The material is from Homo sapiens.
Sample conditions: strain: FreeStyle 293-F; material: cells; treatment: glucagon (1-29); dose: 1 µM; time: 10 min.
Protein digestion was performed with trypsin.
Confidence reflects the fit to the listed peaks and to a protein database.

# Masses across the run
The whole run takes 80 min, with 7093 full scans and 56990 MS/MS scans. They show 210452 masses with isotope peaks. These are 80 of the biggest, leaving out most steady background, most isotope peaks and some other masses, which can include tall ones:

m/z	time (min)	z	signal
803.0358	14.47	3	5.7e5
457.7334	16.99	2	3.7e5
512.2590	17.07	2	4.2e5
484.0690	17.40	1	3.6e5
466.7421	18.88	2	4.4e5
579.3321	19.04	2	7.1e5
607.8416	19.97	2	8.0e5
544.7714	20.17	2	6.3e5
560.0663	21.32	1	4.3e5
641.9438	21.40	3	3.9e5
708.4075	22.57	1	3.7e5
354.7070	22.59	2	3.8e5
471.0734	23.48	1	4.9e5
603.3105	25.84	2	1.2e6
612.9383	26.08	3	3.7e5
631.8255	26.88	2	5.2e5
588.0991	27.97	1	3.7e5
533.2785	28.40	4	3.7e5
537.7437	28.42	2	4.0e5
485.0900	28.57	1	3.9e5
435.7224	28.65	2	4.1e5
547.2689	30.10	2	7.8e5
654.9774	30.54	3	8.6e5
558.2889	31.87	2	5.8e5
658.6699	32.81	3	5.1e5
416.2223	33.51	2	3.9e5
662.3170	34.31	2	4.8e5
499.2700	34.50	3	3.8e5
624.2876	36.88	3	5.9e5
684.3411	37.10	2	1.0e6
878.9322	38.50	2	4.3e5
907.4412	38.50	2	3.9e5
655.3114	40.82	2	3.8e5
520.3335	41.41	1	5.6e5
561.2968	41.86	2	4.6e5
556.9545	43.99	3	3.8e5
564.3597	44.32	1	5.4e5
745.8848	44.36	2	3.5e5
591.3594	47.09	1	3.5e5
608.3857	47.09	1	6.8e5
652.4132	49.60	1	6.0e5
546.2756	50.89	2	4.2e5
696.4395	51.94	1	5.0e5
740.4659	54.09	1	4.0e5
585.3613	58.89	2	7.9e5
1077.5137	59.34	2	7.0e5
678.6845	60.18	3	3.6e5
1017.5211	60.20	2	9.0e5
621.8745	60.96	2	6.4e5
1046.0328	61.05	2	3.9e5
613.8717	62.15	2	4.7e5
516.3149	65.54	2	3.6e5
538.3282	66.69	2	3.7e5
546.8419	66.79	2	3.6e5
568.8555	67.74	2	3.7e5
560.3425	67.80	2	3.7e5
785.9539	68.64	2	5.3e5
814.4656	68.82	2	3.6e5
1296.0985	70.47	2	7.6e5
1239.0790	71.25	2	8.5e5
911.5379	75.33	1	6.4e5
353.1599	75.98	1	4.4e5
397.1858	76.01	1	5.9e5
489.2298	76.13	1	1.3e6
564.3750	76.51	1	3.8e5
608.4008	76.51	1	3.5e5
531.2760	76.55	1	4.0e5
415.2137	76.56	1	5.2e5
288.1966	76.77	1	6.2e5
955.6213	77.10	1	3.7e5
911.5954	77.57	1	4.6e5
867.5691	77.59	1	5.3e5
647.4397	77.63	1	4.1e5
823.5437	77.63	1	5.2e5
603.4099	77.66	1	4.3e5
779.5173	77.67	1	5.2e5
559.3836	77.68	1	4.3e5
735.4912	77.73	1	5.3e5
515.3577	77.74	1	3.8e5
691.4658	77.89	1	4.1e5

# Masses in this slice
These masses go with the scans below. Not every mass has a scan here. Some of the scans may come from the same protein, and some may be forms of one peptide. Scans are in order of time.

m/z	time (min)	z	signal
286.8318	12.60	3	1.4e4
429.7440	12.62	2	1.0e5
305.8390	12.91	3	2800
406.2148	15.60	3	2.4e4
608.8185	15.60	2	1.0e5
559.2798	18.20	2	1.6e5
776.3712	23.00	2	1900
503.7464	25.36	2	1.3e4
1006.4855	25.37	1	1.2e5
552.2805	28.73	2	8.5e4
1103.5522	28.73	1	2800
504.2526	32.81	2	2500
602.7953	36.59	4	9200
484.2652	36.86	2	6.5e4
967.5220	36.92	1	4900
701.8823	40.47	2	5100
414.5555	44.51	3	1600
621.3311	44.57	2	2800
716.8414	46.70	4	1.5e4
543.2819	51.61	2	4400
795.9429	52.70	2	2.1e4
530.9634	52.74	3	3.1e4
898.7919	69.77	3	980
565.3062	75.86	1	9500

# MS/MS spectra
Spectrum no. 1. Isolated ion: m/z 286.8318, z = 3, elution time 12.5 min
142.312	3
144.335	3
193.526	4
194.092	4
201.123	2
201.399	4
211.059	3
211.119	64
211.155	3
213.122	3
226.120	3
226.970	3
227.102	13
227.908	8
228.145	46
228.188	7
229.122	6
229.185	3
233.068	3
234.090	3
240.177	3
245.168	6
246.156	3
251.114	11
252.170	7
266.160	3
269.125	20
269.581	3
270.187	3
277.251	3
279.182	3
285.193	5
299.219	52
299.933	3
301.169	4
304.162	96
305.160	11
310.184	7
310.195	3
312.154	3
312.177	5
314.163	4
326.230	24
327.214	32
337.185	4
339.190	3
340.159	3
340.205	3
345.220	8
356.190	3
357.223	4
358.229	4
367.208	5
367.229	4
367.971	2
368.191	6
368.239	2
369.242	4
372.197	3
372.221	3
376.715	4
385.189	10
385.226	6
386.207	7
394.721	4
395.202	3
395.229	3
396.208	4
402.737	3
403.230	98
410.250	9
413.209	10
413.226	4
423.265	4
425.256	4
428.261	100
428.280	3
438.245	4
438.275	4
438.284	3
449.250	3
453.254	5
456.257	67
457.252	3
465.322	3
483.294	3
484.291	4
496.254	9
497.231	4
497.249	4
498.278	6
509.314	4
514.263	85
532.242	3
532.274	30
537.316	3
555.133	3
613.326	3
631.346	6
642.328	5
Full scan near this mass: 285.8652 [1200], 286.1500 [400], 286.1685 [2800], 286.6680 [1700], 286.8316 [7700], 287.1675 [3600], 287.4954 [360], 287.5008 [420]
Candidate peptides:
#1 ARVEVER (85%)
#2 another sequence or form (15%)
Labelled peaks: 211.119 b2-NH3, 228.145 b2, 299.219 a3, 304.162 y2, 310.184 b3-NH3, 327.214 b3, 386.207 y3-NH3, 403.230 y3, 428.261 a4, 438.245 b4-H2O, 456.257 b4, 484.291 RVEV internal, 514.263 y4-H2O, 532.274 y4, 537.316 b5-H2O, 613.326 y5-H2O, 631.346 y5

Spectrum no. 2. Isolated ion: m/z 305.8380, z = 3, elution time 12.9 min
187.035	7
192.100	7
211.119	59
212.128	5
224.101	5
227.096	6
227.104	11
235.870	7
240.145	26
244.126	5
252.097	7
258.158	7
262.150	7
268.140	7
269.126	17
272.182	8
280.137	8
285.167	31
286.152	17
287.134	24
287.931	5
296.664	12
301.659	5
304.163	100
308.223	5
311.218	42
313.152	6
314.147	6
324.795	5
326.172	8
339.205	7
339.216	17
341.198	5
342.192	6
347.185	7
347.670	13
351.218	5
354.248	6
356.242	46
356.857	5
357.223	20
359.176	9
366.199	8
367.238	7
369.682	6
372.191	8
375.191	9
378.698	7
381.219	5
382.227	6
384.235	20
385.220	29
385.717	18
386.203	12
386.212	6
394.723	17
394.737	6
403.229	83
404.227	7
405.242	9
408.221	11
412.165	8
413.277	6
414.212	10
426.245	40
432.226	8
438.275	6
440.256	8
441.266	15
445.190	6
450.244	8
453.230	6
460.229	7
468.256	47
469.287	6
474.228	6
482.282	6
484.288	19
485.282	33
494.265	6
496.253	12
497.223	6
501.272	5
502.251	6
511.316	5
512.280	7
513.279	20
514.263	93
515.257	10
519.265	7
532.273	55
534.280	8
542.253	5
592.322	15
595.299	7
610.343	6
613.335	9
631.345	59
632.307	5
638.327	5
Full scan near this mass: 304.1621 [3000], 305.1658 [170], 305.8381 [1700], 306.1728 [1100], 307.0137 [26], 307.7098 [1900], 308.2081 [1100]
Against scan 1, the neutral mass is about 57.02 Da heavier. Shared peaks include that scan's y2, y3, y4 and y5. Moved by the same mass: that scan's b2 to 285.167, b3 to 384.235, b4 to 513.279.
Candidate peptides:
#1 [Carbamidomethyl]-ARVEVER (65%)
#2 another sequence or form (35%)
Labelled peaks: 211.119 y5³⁺, 268.140 b2-NH3, 285.167 b2, 286.152 y2-H2O, 287.134 y2-NH3, 304.163 y2, 356.242 a3, 384.235 b3, 385.220 y3-H2O, 385.717 y6-NH3²⁺, 386.203 y3-NH3, 403.229 y3, 484.288 RVEV internal, 485.282 a4, 496.253 b4-NH3, 513.279 b4, 514.263 y4-H2O, 532.273 y4, 613.335 y5-H2O, 631.345 y5

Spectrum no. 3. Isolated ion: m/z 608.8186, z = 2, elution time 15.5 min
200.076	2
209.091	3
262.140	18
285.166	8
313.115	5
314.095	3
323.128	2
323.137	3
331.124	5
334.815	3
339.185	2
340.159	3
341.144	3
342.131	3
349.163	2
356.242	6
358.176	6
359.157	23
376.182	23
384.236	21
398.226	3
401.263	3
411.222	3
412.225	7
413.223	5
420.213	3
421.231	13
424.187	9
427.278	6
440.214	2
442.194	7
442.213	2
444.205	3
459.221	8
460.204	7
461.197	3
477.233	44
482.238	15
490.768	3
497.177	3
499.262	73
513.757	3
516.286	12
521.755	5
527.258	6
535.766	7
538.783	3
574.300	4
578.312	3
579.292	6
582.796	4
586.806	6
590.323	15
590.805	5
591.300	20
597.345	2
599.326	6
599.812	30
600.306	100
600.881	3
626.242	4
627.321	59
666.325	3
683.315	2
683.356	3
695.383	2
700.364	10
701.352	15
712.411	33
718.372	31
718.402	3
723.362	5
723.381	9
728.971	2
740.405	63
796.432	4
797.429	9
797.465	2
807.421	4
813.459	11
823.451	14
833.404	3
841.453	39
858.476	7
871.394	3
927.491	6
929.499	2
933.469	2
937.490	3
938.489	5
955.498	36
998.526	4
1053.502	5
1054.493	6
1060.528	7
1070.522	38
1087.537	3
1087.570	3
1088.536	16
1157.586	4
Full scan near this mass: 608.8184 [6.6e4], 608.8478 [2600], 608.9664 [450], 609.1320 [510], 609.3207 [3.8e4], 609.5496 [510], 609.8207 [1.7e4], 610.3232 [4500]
Candidate peptides:
#1 RQVDQLTNDK (99%)
Labelled peaks: 262.140 y2, 285.166 b2, 313.115 TND-H2O internal, 331.124 TND internal, 356.242 a3, 358.176 y3-H2O, 359.157 y3-NH3, 376.182 y3, 384.236 b3, 412.225 b7-H2O²⁺, 421.231 b7²⁺, 459.221 y4-H2O, 460.204 y4-NH3, 477.233 y4, 482.238 b4-NH3, 499.262 b4, 527.258 b9-NH3²⁺, 535.766 b9²⁺, 599.326 a5, 599.812 precursor-H2O²⁺, 600.306 precursor-NH3²⁺, 627.321 b5, 700.364 y6-H2O, 701.352 y6-NH3, 712.411 a6, 718.372 y6, 723.381 b6-NH3, 740.405 b6, 813.459 a7, 823.451 b7-H2O, 833.404 y7, 841.453 b7, 937.490 b8-H2O, 955.498 b8, 1053.502 b9-NH3, 1060.528 y9, 1070.522 b9

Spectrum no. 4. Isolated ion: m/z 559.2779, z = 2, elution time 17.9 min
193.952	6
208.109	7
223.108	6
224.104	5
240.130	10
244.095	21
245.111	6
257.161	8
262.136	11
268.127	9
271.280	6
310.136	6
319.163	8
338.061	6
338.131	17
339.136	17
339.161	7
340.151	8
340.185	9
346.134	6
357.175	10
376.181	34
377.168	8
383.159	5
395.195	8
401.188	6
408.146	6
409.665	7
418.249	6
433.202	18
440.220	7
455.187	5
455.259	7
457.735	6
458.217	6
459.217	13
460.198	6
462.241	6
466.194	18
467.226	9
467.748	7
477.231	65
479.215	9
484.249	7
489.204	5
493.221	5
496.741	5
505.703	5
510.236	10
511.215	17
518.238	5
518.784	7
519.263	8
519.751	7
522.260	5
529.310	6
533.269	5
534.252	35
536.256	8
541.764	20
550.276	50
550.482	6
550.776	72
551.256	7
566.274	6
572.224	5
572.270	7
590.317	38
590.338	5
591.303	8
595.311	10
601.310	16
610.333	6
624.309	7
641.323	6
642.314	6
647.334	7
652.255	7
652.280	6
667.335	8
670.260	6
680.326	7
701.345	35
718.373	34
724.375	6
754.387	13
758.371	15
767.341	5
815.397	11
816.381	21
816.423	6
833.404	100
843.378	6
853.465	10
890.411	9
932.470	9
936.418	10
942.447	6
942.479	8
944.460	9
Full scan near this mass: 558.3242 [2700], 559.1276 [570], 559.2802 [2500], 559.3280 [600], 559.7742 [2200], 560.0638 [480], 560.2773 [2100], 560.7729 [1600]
Relative to scan 3, this peptide measures about 99.08 Da lighter. Shared peaks include scan 3's y2, y3, y4, y6 and y7. Moved by the same mass: that scan's b6 to 641.323 (b5 here).
Candidate peptides:
#1 [Carbamidomethyl]-QVDQLTNDK (75%)
#2 another sequence or form (25%)
Labelled peaks: 244.095 DQ internal, 245.111 y2-NH3, 257.161 a2, 262.136 y2, 268.127 b2-NH3, 357.175 DQL internal, 376.181 y3, 383.159 b3-NH3, 457.735 y8-H2O²⁺, 458.217 y8-NH3²⁺, 459.217 y4-H2O, 460.198 y4-NH3, 477.231 y4, 510.236 b4-H2O, 511.215 b4-NH3, 550.276 precursor-H2O²⁺, 590.317 y5, 624.309 b5-NH3, 641.323 b5, 701.345 y6-NH3, 718.373 y6, 724.375 b6-H2O, 815.397 y7-H2O, 816.381 y7-NH3, 833.404 y7, 932.470 y8

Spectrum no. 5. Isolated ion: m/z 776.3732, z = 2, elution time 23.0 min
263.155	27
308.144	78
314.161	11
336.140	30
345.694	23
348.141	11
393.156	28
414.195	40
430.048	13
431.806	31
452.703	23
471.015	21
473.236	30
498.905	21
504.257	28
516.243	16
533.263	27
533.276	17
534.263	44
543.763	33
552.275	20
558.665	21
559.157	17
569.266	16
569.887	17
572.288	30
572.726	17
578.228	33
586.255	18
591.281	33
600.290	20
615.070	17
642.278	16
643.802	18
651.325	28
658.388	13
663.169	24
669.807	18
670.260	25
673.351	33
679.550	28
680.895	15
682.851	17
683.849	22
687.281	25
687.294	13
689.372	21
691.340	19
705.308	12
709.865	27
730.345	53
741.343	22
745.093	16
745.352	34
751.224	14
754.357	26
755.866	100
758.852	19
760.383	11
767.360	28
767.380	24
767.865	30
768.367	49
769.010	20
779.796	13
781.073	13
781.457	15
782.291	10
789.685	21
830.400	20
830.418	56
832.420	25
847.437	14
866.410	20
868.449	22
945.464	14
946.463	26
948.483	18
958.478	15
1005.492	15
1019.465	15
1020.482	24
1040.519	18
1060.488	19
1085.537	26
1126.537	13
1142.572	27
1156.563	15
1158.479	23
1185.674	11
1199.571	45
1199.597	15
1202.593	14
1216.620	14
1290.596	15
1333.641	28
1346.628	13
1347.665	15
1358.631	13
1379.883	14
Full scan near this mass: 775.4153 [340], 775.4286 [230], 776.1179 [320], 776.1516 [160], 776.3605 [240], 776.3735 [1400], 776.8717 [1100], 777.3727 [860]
Candidate peptides:
#1 [Carbamidomethyl]-MFGGPGTASRPSSSR (70%)
#2 another sequence or form (30%)
Labelled peaks: 308.144 a2, 336.140 b2, 393.156 b3, 414.195 PGTAS internal, 516.243 y5-NH3, 533.263 y5, 586.255 b6-H2O, 600.290 y13-NH3²⁺, 687.294 b7-H2O, 689.372 y6, 705.308 b7, 767.360 precursor-H2O²⁺, 767.865 precursor-NH3²⁺, 768.367 precursor-NH3²⁺ isotope, 830.418 y8-NH3, 847.437 y8, 948.483 y9, 1005.492 y10, 1019.465 b10, 1085.537 y11-NH3, 1142.572 y12-NH3, 1199.571 y13-NH3, 1216.620 y13, 1290.596 b13, 1346.628 y14-NH3

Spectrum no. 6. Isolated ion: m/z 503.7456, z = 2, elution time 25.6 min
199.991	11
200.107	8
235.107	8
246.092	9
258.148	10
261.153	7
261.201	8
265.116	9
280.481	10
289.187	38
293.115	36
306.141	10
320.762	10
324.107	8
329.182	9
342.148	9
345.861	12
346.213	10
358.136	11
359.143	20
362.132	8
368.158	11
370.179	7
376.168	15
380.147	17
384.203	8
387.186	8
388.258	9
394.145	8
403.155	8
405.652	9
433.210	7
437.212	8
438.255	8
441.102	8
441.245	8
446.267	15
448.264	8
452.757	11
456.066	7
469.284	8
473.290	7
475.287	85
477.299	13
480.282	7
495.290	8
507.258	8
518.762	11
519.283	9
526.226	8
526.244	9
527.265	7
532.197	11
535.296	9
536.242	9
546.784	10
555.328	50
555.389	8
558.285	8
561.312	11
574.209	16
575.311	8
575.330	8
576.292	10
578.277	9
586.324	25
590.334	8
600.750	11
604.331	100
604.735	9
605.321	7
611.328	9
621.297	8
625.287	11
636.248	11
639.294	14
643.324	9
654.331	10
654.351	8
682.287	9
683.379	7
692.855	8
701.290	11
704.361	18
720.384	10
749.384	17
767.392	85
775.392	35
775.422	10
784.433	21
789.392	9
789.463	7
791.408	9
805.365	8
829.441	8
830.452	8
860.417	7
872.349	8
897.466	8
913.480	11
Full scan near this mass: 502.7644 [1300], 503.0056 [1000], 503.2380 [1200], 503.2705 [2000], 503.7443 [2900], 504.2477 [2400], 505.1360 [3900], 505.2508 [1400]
Candidate peptides:
#1 [Gln->pyro-Glu]-QQYESVAAK (98%)
Labelled peaks: 289.187 y3, 329.182 SVAA internal, 362.132 YES-H2O internal, 380.147 YES internal, 384.203 y7²⁺, 387.186 ESVA internal, 388.258 y4, 403.155 b3, 475.287 y5, 532.197 b4, 586.324 y6-H2O, 604.331 y6, 701.290 b6-NH3, 749.384 y7-H2O, 767.392 y7

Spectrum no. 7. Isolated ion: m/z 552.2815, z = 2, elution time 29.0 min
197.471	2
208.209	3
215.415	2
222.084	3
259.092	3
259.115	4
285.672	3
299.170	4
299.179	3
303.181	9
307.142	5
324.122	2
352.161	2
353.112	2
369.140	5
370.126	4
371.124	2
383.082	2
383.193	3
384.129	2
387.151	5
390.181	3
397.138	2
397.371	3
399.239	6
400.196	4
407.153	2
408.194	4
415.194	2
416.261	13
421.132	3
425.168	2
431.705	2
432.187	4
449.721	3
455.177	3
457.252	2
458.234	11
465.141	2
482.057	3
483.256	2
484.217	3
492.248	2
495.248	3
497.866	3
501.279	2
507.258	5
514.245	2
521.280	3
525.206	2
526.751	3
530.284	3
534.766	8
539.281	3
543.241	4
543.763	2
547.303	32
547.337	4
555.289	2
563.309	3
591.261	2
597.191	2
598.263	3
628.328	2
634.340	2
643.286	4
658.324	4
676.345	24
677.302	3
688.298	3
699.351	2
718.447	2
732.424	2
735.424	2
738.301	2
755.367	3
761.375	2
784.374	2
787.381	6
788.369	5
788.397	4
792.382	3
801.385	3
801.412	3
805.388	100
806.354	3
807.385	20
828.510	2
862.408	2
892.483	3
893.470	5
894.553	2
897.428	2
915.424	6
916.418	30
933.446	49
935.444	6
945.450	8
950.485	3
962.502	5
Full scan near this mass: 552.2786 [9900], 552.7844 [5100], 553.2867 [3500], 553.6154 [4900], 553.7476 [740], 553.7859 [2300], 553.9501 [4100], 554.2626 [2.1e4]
Candidate peptides:
#1 [Carbamidomethyl]-LQEEMLQR (90%)
Labelled peaks: 259.092 EE internal, 299.170 b2, 303.181 y2, 369.140 QEE-H2O internal, 387.151 QEE internal, 399.239 y3-NH3, 416.261 y3, 543.763 precursor-NH3²⁺, 547.303 y4, 676.345 y5, 688.298 b5, 787.381 y6-H2O, 788.369 y6-NH3, 801.385 b6, 805.388 y6, 916.418 y7-NH3, 933.446 y7

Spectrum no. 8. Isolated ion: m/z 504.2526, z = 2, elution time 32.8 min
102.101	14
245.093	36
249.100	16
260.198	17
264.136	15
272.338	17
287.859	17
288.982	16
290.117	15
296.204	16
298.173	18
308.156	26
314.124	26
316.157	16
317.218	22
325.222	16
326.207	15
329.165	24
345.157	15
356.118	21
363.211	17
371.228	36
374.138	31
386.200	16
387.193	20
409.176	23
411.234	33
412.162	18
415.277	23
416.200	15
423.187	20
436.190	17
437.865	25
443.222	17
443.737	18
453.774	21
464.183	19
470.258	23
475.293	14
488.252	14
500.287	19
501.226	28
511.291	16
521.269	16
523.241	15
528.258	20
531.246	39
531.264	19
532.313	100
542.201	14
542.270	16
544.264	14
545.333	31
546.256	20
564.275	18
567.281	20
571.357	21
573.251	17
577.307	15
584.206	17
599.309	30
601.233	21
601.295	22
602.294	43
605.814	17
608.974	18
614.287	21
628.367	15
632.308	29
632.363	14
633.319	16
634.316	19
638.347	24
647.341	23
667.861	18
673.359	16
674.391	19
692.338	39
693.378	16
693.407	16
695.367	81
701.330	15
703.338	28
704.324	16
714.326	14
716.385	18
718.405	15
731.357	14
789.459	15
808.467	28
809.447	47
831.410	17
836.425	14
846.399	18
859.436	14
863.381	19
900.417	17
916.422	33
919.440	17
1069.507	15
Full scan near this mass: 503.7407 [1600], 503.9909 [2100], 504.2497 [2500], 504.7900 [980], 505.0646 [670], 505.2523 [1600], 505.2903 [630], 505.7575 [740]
Candidate peptides:
#1 [Carbamidomethyl]-NYEHLFK (40%)
#2 another sequence or form (60%)
Labelled peaks: 436.190 a3, 464.183 b3, 584.206 b4-NH3, 601.233 b4, 673.359 y5, 714.326 b5, 836.425 y6

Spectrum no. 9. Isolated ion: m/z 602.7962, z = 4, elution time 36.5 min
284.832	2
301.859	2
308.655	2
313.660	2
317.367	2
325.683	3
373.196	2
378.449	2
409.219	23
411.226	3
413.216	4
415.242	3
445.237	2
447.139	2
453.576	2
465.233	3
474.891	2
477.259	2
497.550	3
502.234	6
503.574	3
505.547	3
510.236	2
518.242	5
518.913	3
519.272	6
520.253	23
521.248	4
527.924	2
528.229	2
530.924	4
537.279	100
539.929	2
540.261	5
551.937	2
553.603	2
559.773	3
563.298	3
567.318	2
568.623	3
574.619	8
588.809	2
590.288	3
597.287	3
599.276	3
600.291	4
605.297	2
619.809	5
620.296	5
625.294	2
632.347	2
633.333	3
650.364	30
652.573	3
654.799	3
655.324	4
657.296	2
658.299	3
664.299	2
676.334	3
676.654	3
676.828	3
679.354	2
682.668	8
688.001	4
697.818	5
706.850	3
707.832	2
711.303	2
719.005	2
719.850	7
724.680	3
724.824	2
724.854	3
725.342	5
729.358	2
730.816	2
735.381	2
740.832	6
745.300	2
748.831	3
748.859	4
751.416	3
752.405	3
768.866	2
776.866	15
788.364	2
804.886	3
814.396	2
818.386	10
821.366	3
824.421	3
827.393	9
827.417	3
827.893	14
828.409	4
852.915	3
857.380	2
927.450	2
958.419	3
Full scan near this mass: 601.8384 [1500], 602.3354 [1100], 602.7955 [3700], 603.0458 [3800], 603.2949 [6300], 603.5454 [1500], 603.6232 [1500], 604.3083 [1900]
Candidate peptides:
#1 [Carbamidomethyl]-LQEEMLQREEAENTLQSFR (40%)
#2 another sequence or form (60%)
Labelled peaks: 325.683 y5²⁺, 409.219 y3, 502.234 EMLQ internal, 519.272 y4-H2O, 520.253 y4-NH3, 537.279 y4, 599.276 b9-NH3²⁺, 632.347 y5-H2O, 633.333 y5-NH3, 650.364 y5, 707.832 b11²⁺, 751.416 y6, 927.450 b15-H2O²⁺

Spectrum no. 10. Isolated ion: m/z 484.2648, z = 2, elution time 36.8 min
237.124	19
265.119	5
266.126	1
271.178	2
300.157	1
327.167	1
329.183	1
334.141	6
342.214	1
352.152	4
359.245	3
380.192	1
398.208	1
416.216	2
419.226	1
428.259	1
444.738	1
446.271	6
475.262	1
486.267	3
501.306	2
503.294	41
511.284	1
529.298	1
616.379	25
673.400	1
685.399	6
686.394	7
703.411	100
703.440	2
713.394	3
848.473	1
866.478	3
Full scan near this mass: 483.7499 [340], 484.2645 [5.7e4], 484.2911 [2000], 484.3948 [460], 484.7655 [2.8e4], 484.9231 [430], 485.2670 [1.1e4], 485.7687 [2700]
Candidate peptides:
#1 TYSLGSALR (99%)
Labelled peaks: 237.124 a2, 265.119 b2, 271.178 y2-NH3, 329.183 LGSA internal, 334.141 b3-H2O, 342.214 y3-NH3, 352.152 b3, 359.245 y3, 428.259 y4-H2O, 446.271 y4, 475.262 precursor-H2O²⁺, 486.267 y5-NH3, 503.294 y5, 616.379 y6, 685.399 y7-H2O, 703.411 y7, 848.473 y8-H2O, 866.478 y8

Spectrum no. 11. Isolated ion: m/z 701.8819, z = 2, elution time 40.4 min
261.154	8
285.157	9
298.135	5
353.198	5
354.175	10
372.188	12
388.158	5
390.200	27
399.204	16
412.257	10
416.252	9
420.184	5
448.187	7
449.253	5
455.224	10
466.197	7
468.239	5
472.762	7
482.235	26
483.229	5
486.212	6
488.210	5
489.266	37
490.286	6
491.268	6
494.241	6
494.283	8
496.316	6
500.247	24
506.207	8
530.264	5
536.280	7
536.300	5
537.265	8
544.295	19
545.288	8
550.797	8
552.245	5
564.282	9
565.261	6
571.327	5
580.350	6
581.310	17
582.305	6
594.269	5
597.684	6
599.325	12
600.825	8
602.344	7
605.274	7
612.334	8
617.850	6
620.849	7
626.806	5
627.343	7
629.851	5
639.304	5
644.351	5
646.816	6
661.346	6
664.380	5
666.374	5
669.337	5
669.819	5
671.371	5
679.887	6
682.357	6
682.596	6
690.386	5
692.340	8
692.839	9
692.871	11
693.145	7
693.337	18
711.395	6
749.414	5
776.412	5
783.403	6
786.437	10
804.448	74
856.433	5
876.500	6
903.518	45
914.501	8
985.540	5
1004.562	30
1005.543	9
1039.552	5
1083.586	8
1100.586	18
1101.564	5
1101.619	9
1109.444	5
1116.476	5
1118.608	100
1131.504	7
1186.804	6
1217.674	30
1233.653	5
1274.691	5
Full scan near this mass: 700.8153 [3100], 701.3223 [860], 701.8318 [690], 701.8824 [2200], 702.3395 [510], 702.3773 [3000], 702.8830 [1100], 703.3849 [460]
Candidate peptides:
#1 [Carbamidomethyl]-AGVNTVTTLVENK (75%)
#2 another sequence or form (25%)
Labelled peaks: 261.154 y2, 285.157 b3, 372.188 y3-H2O, 390.200 y3, 399.204 b4, 482.235 b5-H2O, 483.229 b5-NH3, 489.266 y4, 500.247 b5, 550.797 y10-H2O²⁺, 581.310 b6-H2O, 599.325 b6, 600.825 y11-NH3²⁺, 602.344 y5, 682.357 b7-H2O, 692.871 precursor-H2O²⁺, 783.403 b8-H2O, 786.437 y7-H2O, 804.448 y7, 903.518 y8, 914.501 b9, 1004.562 y9, 1100.586 y10-H2O, 1101.564 y10-NH3, 1118.608 y10, 1217.674 y11, 1274.691 y12

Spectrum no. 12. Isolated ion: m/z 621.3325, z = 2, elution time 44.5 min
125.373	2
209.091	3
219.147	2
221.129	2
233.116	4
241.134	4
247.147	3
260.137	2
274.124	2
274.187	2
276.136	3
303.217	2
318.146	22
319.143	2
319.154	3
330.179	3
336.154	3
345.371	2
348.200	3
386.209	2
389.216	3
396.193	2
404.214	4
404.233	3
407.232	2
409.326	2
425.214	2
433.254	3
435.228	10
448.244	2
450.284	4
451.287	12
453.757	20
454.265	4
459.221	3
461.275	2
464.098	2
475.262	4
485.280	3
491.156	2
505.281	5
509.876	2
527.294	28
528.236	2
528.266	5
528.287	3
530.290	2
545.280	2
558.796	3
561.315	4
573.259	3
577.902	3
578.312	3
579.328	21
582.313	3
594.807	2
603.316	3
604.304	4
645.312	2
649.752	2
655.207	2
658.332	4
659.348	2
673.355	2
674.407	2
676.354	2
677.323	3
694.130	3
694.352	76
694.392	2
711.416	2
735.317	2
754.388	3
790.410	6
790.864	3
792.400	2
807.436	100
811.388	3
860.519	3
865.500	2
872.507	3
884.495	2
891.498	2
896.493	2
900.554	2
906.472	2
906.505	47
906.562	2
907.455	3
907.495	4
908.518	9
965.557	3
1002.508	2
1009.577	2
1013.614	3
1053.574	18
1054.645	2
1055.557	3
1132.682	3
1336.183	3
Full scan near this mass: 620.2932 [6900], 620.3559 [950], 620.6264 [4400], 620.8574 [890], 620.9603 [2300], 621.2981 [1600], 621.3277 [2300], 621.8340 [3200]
Candidate peptides:
#1 STFVLDEFKR (99%)
Labelled peaks: 303.217 y2, 318.146 b3-H2O, 336.154 b3, 407.232 a4, 433.254 y3-NH3, 435.228 b4, 450.284 y3, 453.757 y7²⁺, 461.275 TFVL internal, 527.294 y8²⁺, 530.290 b5-H2O, 561.315 y4-H2O, 579.328 y4, 676.354 y5-H2O, 677.323 y5-NH3, 694.352 y5, 790.410 y6-NH3, 807.436 y6, 906.505 y7, 1053.574 y8

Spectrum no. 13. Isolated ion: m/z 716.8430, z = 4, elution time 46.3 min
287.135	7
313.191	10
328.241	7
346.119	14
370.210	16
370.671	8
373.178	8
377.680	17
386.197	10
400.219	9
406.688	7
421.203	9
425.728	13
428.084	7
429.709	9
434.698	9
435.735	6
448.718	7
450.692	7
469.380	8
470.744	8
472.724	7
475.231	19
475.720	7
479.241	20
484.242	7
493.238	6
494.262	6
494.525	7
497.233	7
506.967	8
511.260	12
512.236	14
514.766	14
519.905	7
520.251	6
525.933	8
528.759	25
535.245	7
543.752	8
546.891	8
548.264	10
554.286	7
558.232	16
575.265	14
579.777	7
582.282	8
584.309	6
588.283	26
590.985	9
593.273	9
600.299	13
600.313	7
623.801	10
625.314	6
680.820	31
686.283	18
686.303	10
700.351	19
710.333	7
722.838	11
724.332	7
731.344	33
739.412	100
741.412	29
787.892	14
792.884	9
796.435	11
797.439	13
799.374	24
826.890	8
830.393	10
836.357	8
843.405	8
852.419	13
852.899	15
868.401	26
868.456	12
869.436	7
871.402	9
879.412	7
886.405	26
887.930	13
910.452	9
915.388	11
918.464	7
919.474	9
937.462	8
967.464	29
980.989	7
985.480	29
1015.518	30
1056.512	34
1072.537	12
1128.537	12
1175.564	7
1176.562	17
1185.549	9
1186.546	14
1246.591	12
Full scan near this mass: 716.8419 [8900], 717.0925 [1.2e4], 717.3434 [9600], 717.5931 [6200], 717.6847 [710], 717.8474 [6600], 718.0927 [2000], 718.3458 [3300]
Candidate peptides: no confident match

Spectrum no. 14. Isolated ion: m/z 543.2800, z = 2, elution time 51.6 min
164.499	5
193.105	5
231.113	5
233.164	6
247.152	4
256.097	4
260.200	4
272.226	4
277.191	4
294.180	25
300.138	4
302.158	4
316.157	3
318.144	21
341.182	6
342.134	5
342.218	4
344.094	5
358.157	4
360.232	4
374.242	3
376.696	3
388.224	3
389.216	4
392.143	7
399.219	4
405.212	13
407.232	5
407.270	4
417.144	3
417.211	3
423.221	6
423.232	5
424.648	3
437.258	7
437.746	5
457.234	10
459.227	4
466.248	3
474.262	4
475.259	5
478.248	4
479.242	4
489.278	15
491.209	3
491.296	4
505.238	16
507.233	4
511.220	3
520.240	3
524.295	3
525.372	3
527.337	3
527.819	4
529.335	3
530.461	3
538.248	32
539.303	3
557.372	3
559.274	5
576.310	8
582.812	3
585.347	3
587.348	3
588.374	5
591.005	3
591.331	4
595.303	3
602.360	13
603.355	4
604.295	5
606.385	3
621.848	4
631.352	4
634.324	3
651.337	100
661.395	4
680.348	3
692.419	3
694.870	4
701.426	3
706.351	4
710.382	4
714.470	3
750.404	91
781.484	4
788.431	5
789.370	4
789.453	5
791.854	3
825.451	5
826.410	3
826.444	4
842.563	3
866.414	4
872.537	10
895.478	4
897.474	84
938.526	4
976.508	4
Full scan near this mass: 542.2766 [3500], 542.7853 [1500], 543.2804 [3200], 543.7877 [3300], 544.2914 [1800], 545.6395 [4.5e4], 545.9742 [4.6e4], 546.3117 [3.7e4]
Against scan 12, this peptide measures about 156.11 Da lighter. Moved by the same mass: that scan's y3 to 294.180 (y2 here), y4 to 423.221 (y3 here), y5 to 538.248 (y4 here), y6 to 651.337 (y5 here), y7 to 750.404 (y6 here).
Candidate peptides:
#1 STFVLDEFK (99%)
Labelled peaks: 294.180 y2, 318.144 b3-H2O, 392.143 DEF internal, 405.212 y3-H2O, 417.211 b4-H2O, 423.221 y3, 520.240 y4-H2O, 538.248 y4, 651.337 y5, 750.404 y6, 897.474 y7

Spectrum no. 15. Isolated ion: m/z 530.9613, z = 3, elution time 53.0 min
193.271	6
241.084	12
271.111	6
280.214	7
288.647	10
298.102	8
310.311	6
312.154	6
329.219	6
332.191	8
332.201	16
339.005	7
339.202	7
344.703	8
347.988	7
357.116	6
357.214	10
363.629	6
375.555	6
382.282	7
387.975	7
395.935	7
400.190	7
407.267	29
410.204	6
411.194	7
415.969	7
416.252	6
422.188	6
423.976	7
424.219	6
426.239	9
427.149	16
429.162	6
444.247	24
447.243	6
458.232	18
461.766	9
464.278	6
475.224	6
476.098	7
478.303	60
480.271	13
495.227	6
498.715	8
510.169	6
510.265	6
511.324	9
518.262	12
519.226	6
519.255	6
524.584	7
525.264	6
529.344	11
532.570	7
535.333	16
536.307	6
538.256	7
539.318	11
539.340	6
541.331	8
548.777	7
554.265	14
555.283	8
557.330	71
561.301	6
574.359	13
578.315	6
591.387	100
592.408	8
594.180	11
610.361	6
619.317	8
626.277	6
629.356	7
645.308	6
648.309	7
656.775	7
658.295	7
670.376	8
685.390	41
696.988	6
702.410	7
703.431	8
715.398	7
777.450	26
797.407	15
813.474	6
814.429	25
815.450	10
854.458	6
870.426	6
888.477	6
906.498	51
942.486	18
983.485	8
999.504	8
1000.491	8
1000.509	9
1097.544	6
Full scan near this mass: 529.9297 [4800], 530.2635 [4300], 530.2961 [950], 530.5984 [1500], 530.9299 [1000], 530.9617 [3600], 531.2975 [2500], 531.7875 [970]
Candidate peptides:
#1 KVESLQEE[Carbamidomethyl]IAFLK (90%)
Labelled peaks: 329.219 a3, 339.202 b3-H2O, 357.214 b3, 407.267 y3, 416.252 a4, 426.239 b4-H2O, 444.247 b4, 478.303 y4, 518.262 E[Carbamidomethyl]IAF internal, 539.318 b5-H2O, 548.777 b9-NH3²⁺, 557.330 b5, 574.359 y5-NH3, 591.387 y5, 685.390 b6, 777.450 y6, 797.407 b7-NH3, 814.429 b7, 888.477 y7-H2O, 906.498 y7, 983.485 b8-NH3, 1000.491 b8

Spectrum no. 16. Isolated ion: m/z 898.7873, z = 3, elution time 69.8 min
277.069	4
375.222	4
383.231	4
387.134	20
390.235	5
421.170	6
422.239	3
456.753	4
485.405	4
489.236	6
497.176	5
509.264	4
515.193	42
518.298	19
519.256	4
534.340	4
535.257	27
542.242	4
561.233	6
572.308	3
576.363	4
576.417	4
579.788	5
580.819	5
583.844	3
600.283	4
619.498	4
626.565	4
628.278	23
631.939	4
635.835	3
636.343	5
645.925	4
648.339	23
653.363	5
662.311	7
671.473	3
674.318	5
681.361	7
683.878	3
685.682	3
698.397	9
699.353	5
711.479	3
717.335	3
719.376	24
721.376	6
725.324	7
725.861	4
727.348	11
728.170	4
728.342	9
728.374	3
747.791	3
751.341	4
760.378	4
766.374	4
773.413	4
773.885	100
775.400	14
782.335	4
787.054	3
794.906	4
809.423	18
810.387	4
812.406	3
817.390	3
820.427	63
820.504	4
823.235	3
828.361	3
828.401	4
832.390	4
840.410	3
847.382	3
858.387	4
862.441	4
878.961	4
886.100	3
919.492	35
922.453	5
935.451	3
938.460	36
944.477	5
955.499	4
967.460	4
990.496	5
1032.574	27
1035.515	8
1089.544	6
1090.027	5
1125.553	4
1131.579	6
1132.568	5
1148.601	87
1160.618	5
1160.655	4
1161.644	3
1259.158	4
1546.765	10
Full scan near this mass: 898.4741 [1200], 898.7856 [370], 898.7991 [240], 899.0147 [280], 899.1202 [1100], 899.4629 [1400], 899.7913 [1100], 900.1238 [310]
Candidate peptides:
#1 YLLQYQEPIPC[Carbamidomethyl]EQLVTALC[Carbamidomethyl]DIK (99%)
Labelled peaks: 375.222 y3, 387.134 PC[Carbamidomethyl]E internal, 390.235 b3, 421.170 YQE internal, 515.193 PC[Carbamidomethyl]EQ internal, 518.298 b4, 535.257 y4, 572.308 y10-NH3²⁺, 580.819 y10²⁺, 628.278 PC[Carbamidomethyl]EQL internal, 636.343 y11-H2O²⁺, 648.339 y5, 653.363 a5, 681.361 b5, 719.376 y6, 725.324 PIPC[Carbamidomethyl]EQ internal, 727.348 PC[Carbamidomethyl]EQLV internal, 773.885 y13²⁺, 809.423 b6, 820.427 y7, 878.961 y15²⁺, 919.492 y8, 938.460 b7, 1032.574 y9, 1035.515 b8, 1131.579 b9-NH3, 1148.601 b9, 1160.618 y10, 1546.765 y13

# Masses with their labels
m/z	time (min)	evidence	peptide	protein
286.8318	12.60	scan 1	ARVEVER	VIM
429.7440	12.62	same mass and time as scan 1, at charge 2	ARVEVER	VIM
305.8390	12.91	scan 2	[Carbamidomethyl]-ARVEVER (uncertain)	VIM, if the peptide is right
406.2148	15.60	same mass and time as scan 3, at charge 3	RQVDQLTNDK	VIM
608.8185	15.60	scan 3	RQVDQLTNDK	VIM
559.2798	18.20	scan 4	[Carbamidomethyl]-QVDQLTNDK (uncertain)	VIM, if the peptide is right
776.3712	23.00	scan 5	[Carbamidomethyl]-MFGGPGTASRPSSSR (uncertain)	VIM, if the peptide is right
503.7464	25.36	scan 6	[Gln->pyro-Glu]-QQYESVAAK	VIM
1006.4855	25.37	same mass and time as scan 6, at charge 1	[Gln->pyro-Glu]-QQYESVAAK	VIM
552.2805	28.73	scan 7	[Carbamidomethyl]-LQEEMLQR	VIM
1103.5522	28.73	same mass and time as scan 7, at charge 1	[Carbamidomethyl]-LQEEMLQR	VIM
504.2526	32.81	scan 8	[Carbamidomethyl]-NYEHLFK (only a guess)	PAM16 (or a close relative), if the peptide is right
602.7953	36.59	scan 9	[Carbamidomethyl]-LQEEMLQREEAENTLQSFR (only a guess)	VIM, if the peptide is right
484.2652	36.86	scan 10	TYSLGSALR	VIM
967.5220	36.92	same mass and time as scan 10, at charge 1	TYSLGSALR	VIM
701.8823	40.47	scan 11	[Carbamidomethyl]-AGVNTVTTLVENK (uncertain)	RPL7A, if the peptide is right
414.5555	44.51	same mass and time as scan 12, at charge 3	STFVLDEFKR	EEF1G
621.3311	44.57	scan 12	STFVLDEFKR	EEF1G
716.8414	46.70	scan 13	unknown	-
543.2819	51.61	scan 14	STFVLDEFK	EEF1G
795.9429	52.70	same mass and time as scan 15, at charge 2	KVESLQEE[Carbamidomethyl]IAFLK	VIM
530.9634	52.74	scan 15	KVESLQEE[Carbamidomethyl]IAFLK	VIM
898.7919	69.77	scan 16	YLLQYQEPIPC[Carbamidomethyl]EQLVTALC[Carbamidomethyl]DIK	PSMA4
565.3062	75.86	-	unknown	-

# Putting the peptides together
- Scans 1, 3, 6, 7, 10 and 15: 6 peptides of Vimentin (VIM, P08670). These scans cover residues 37-45, 159-175, 189-196, 223-235 and 274-282 of its 466 residues. Scans 2, 4, 5 and 9 may belong here too.
- Scans 12 and 14: 2 peptides of Elongation factor 1-gamma (EEF1G, P26641). These scans cover residues 286-295 of its 437 residues.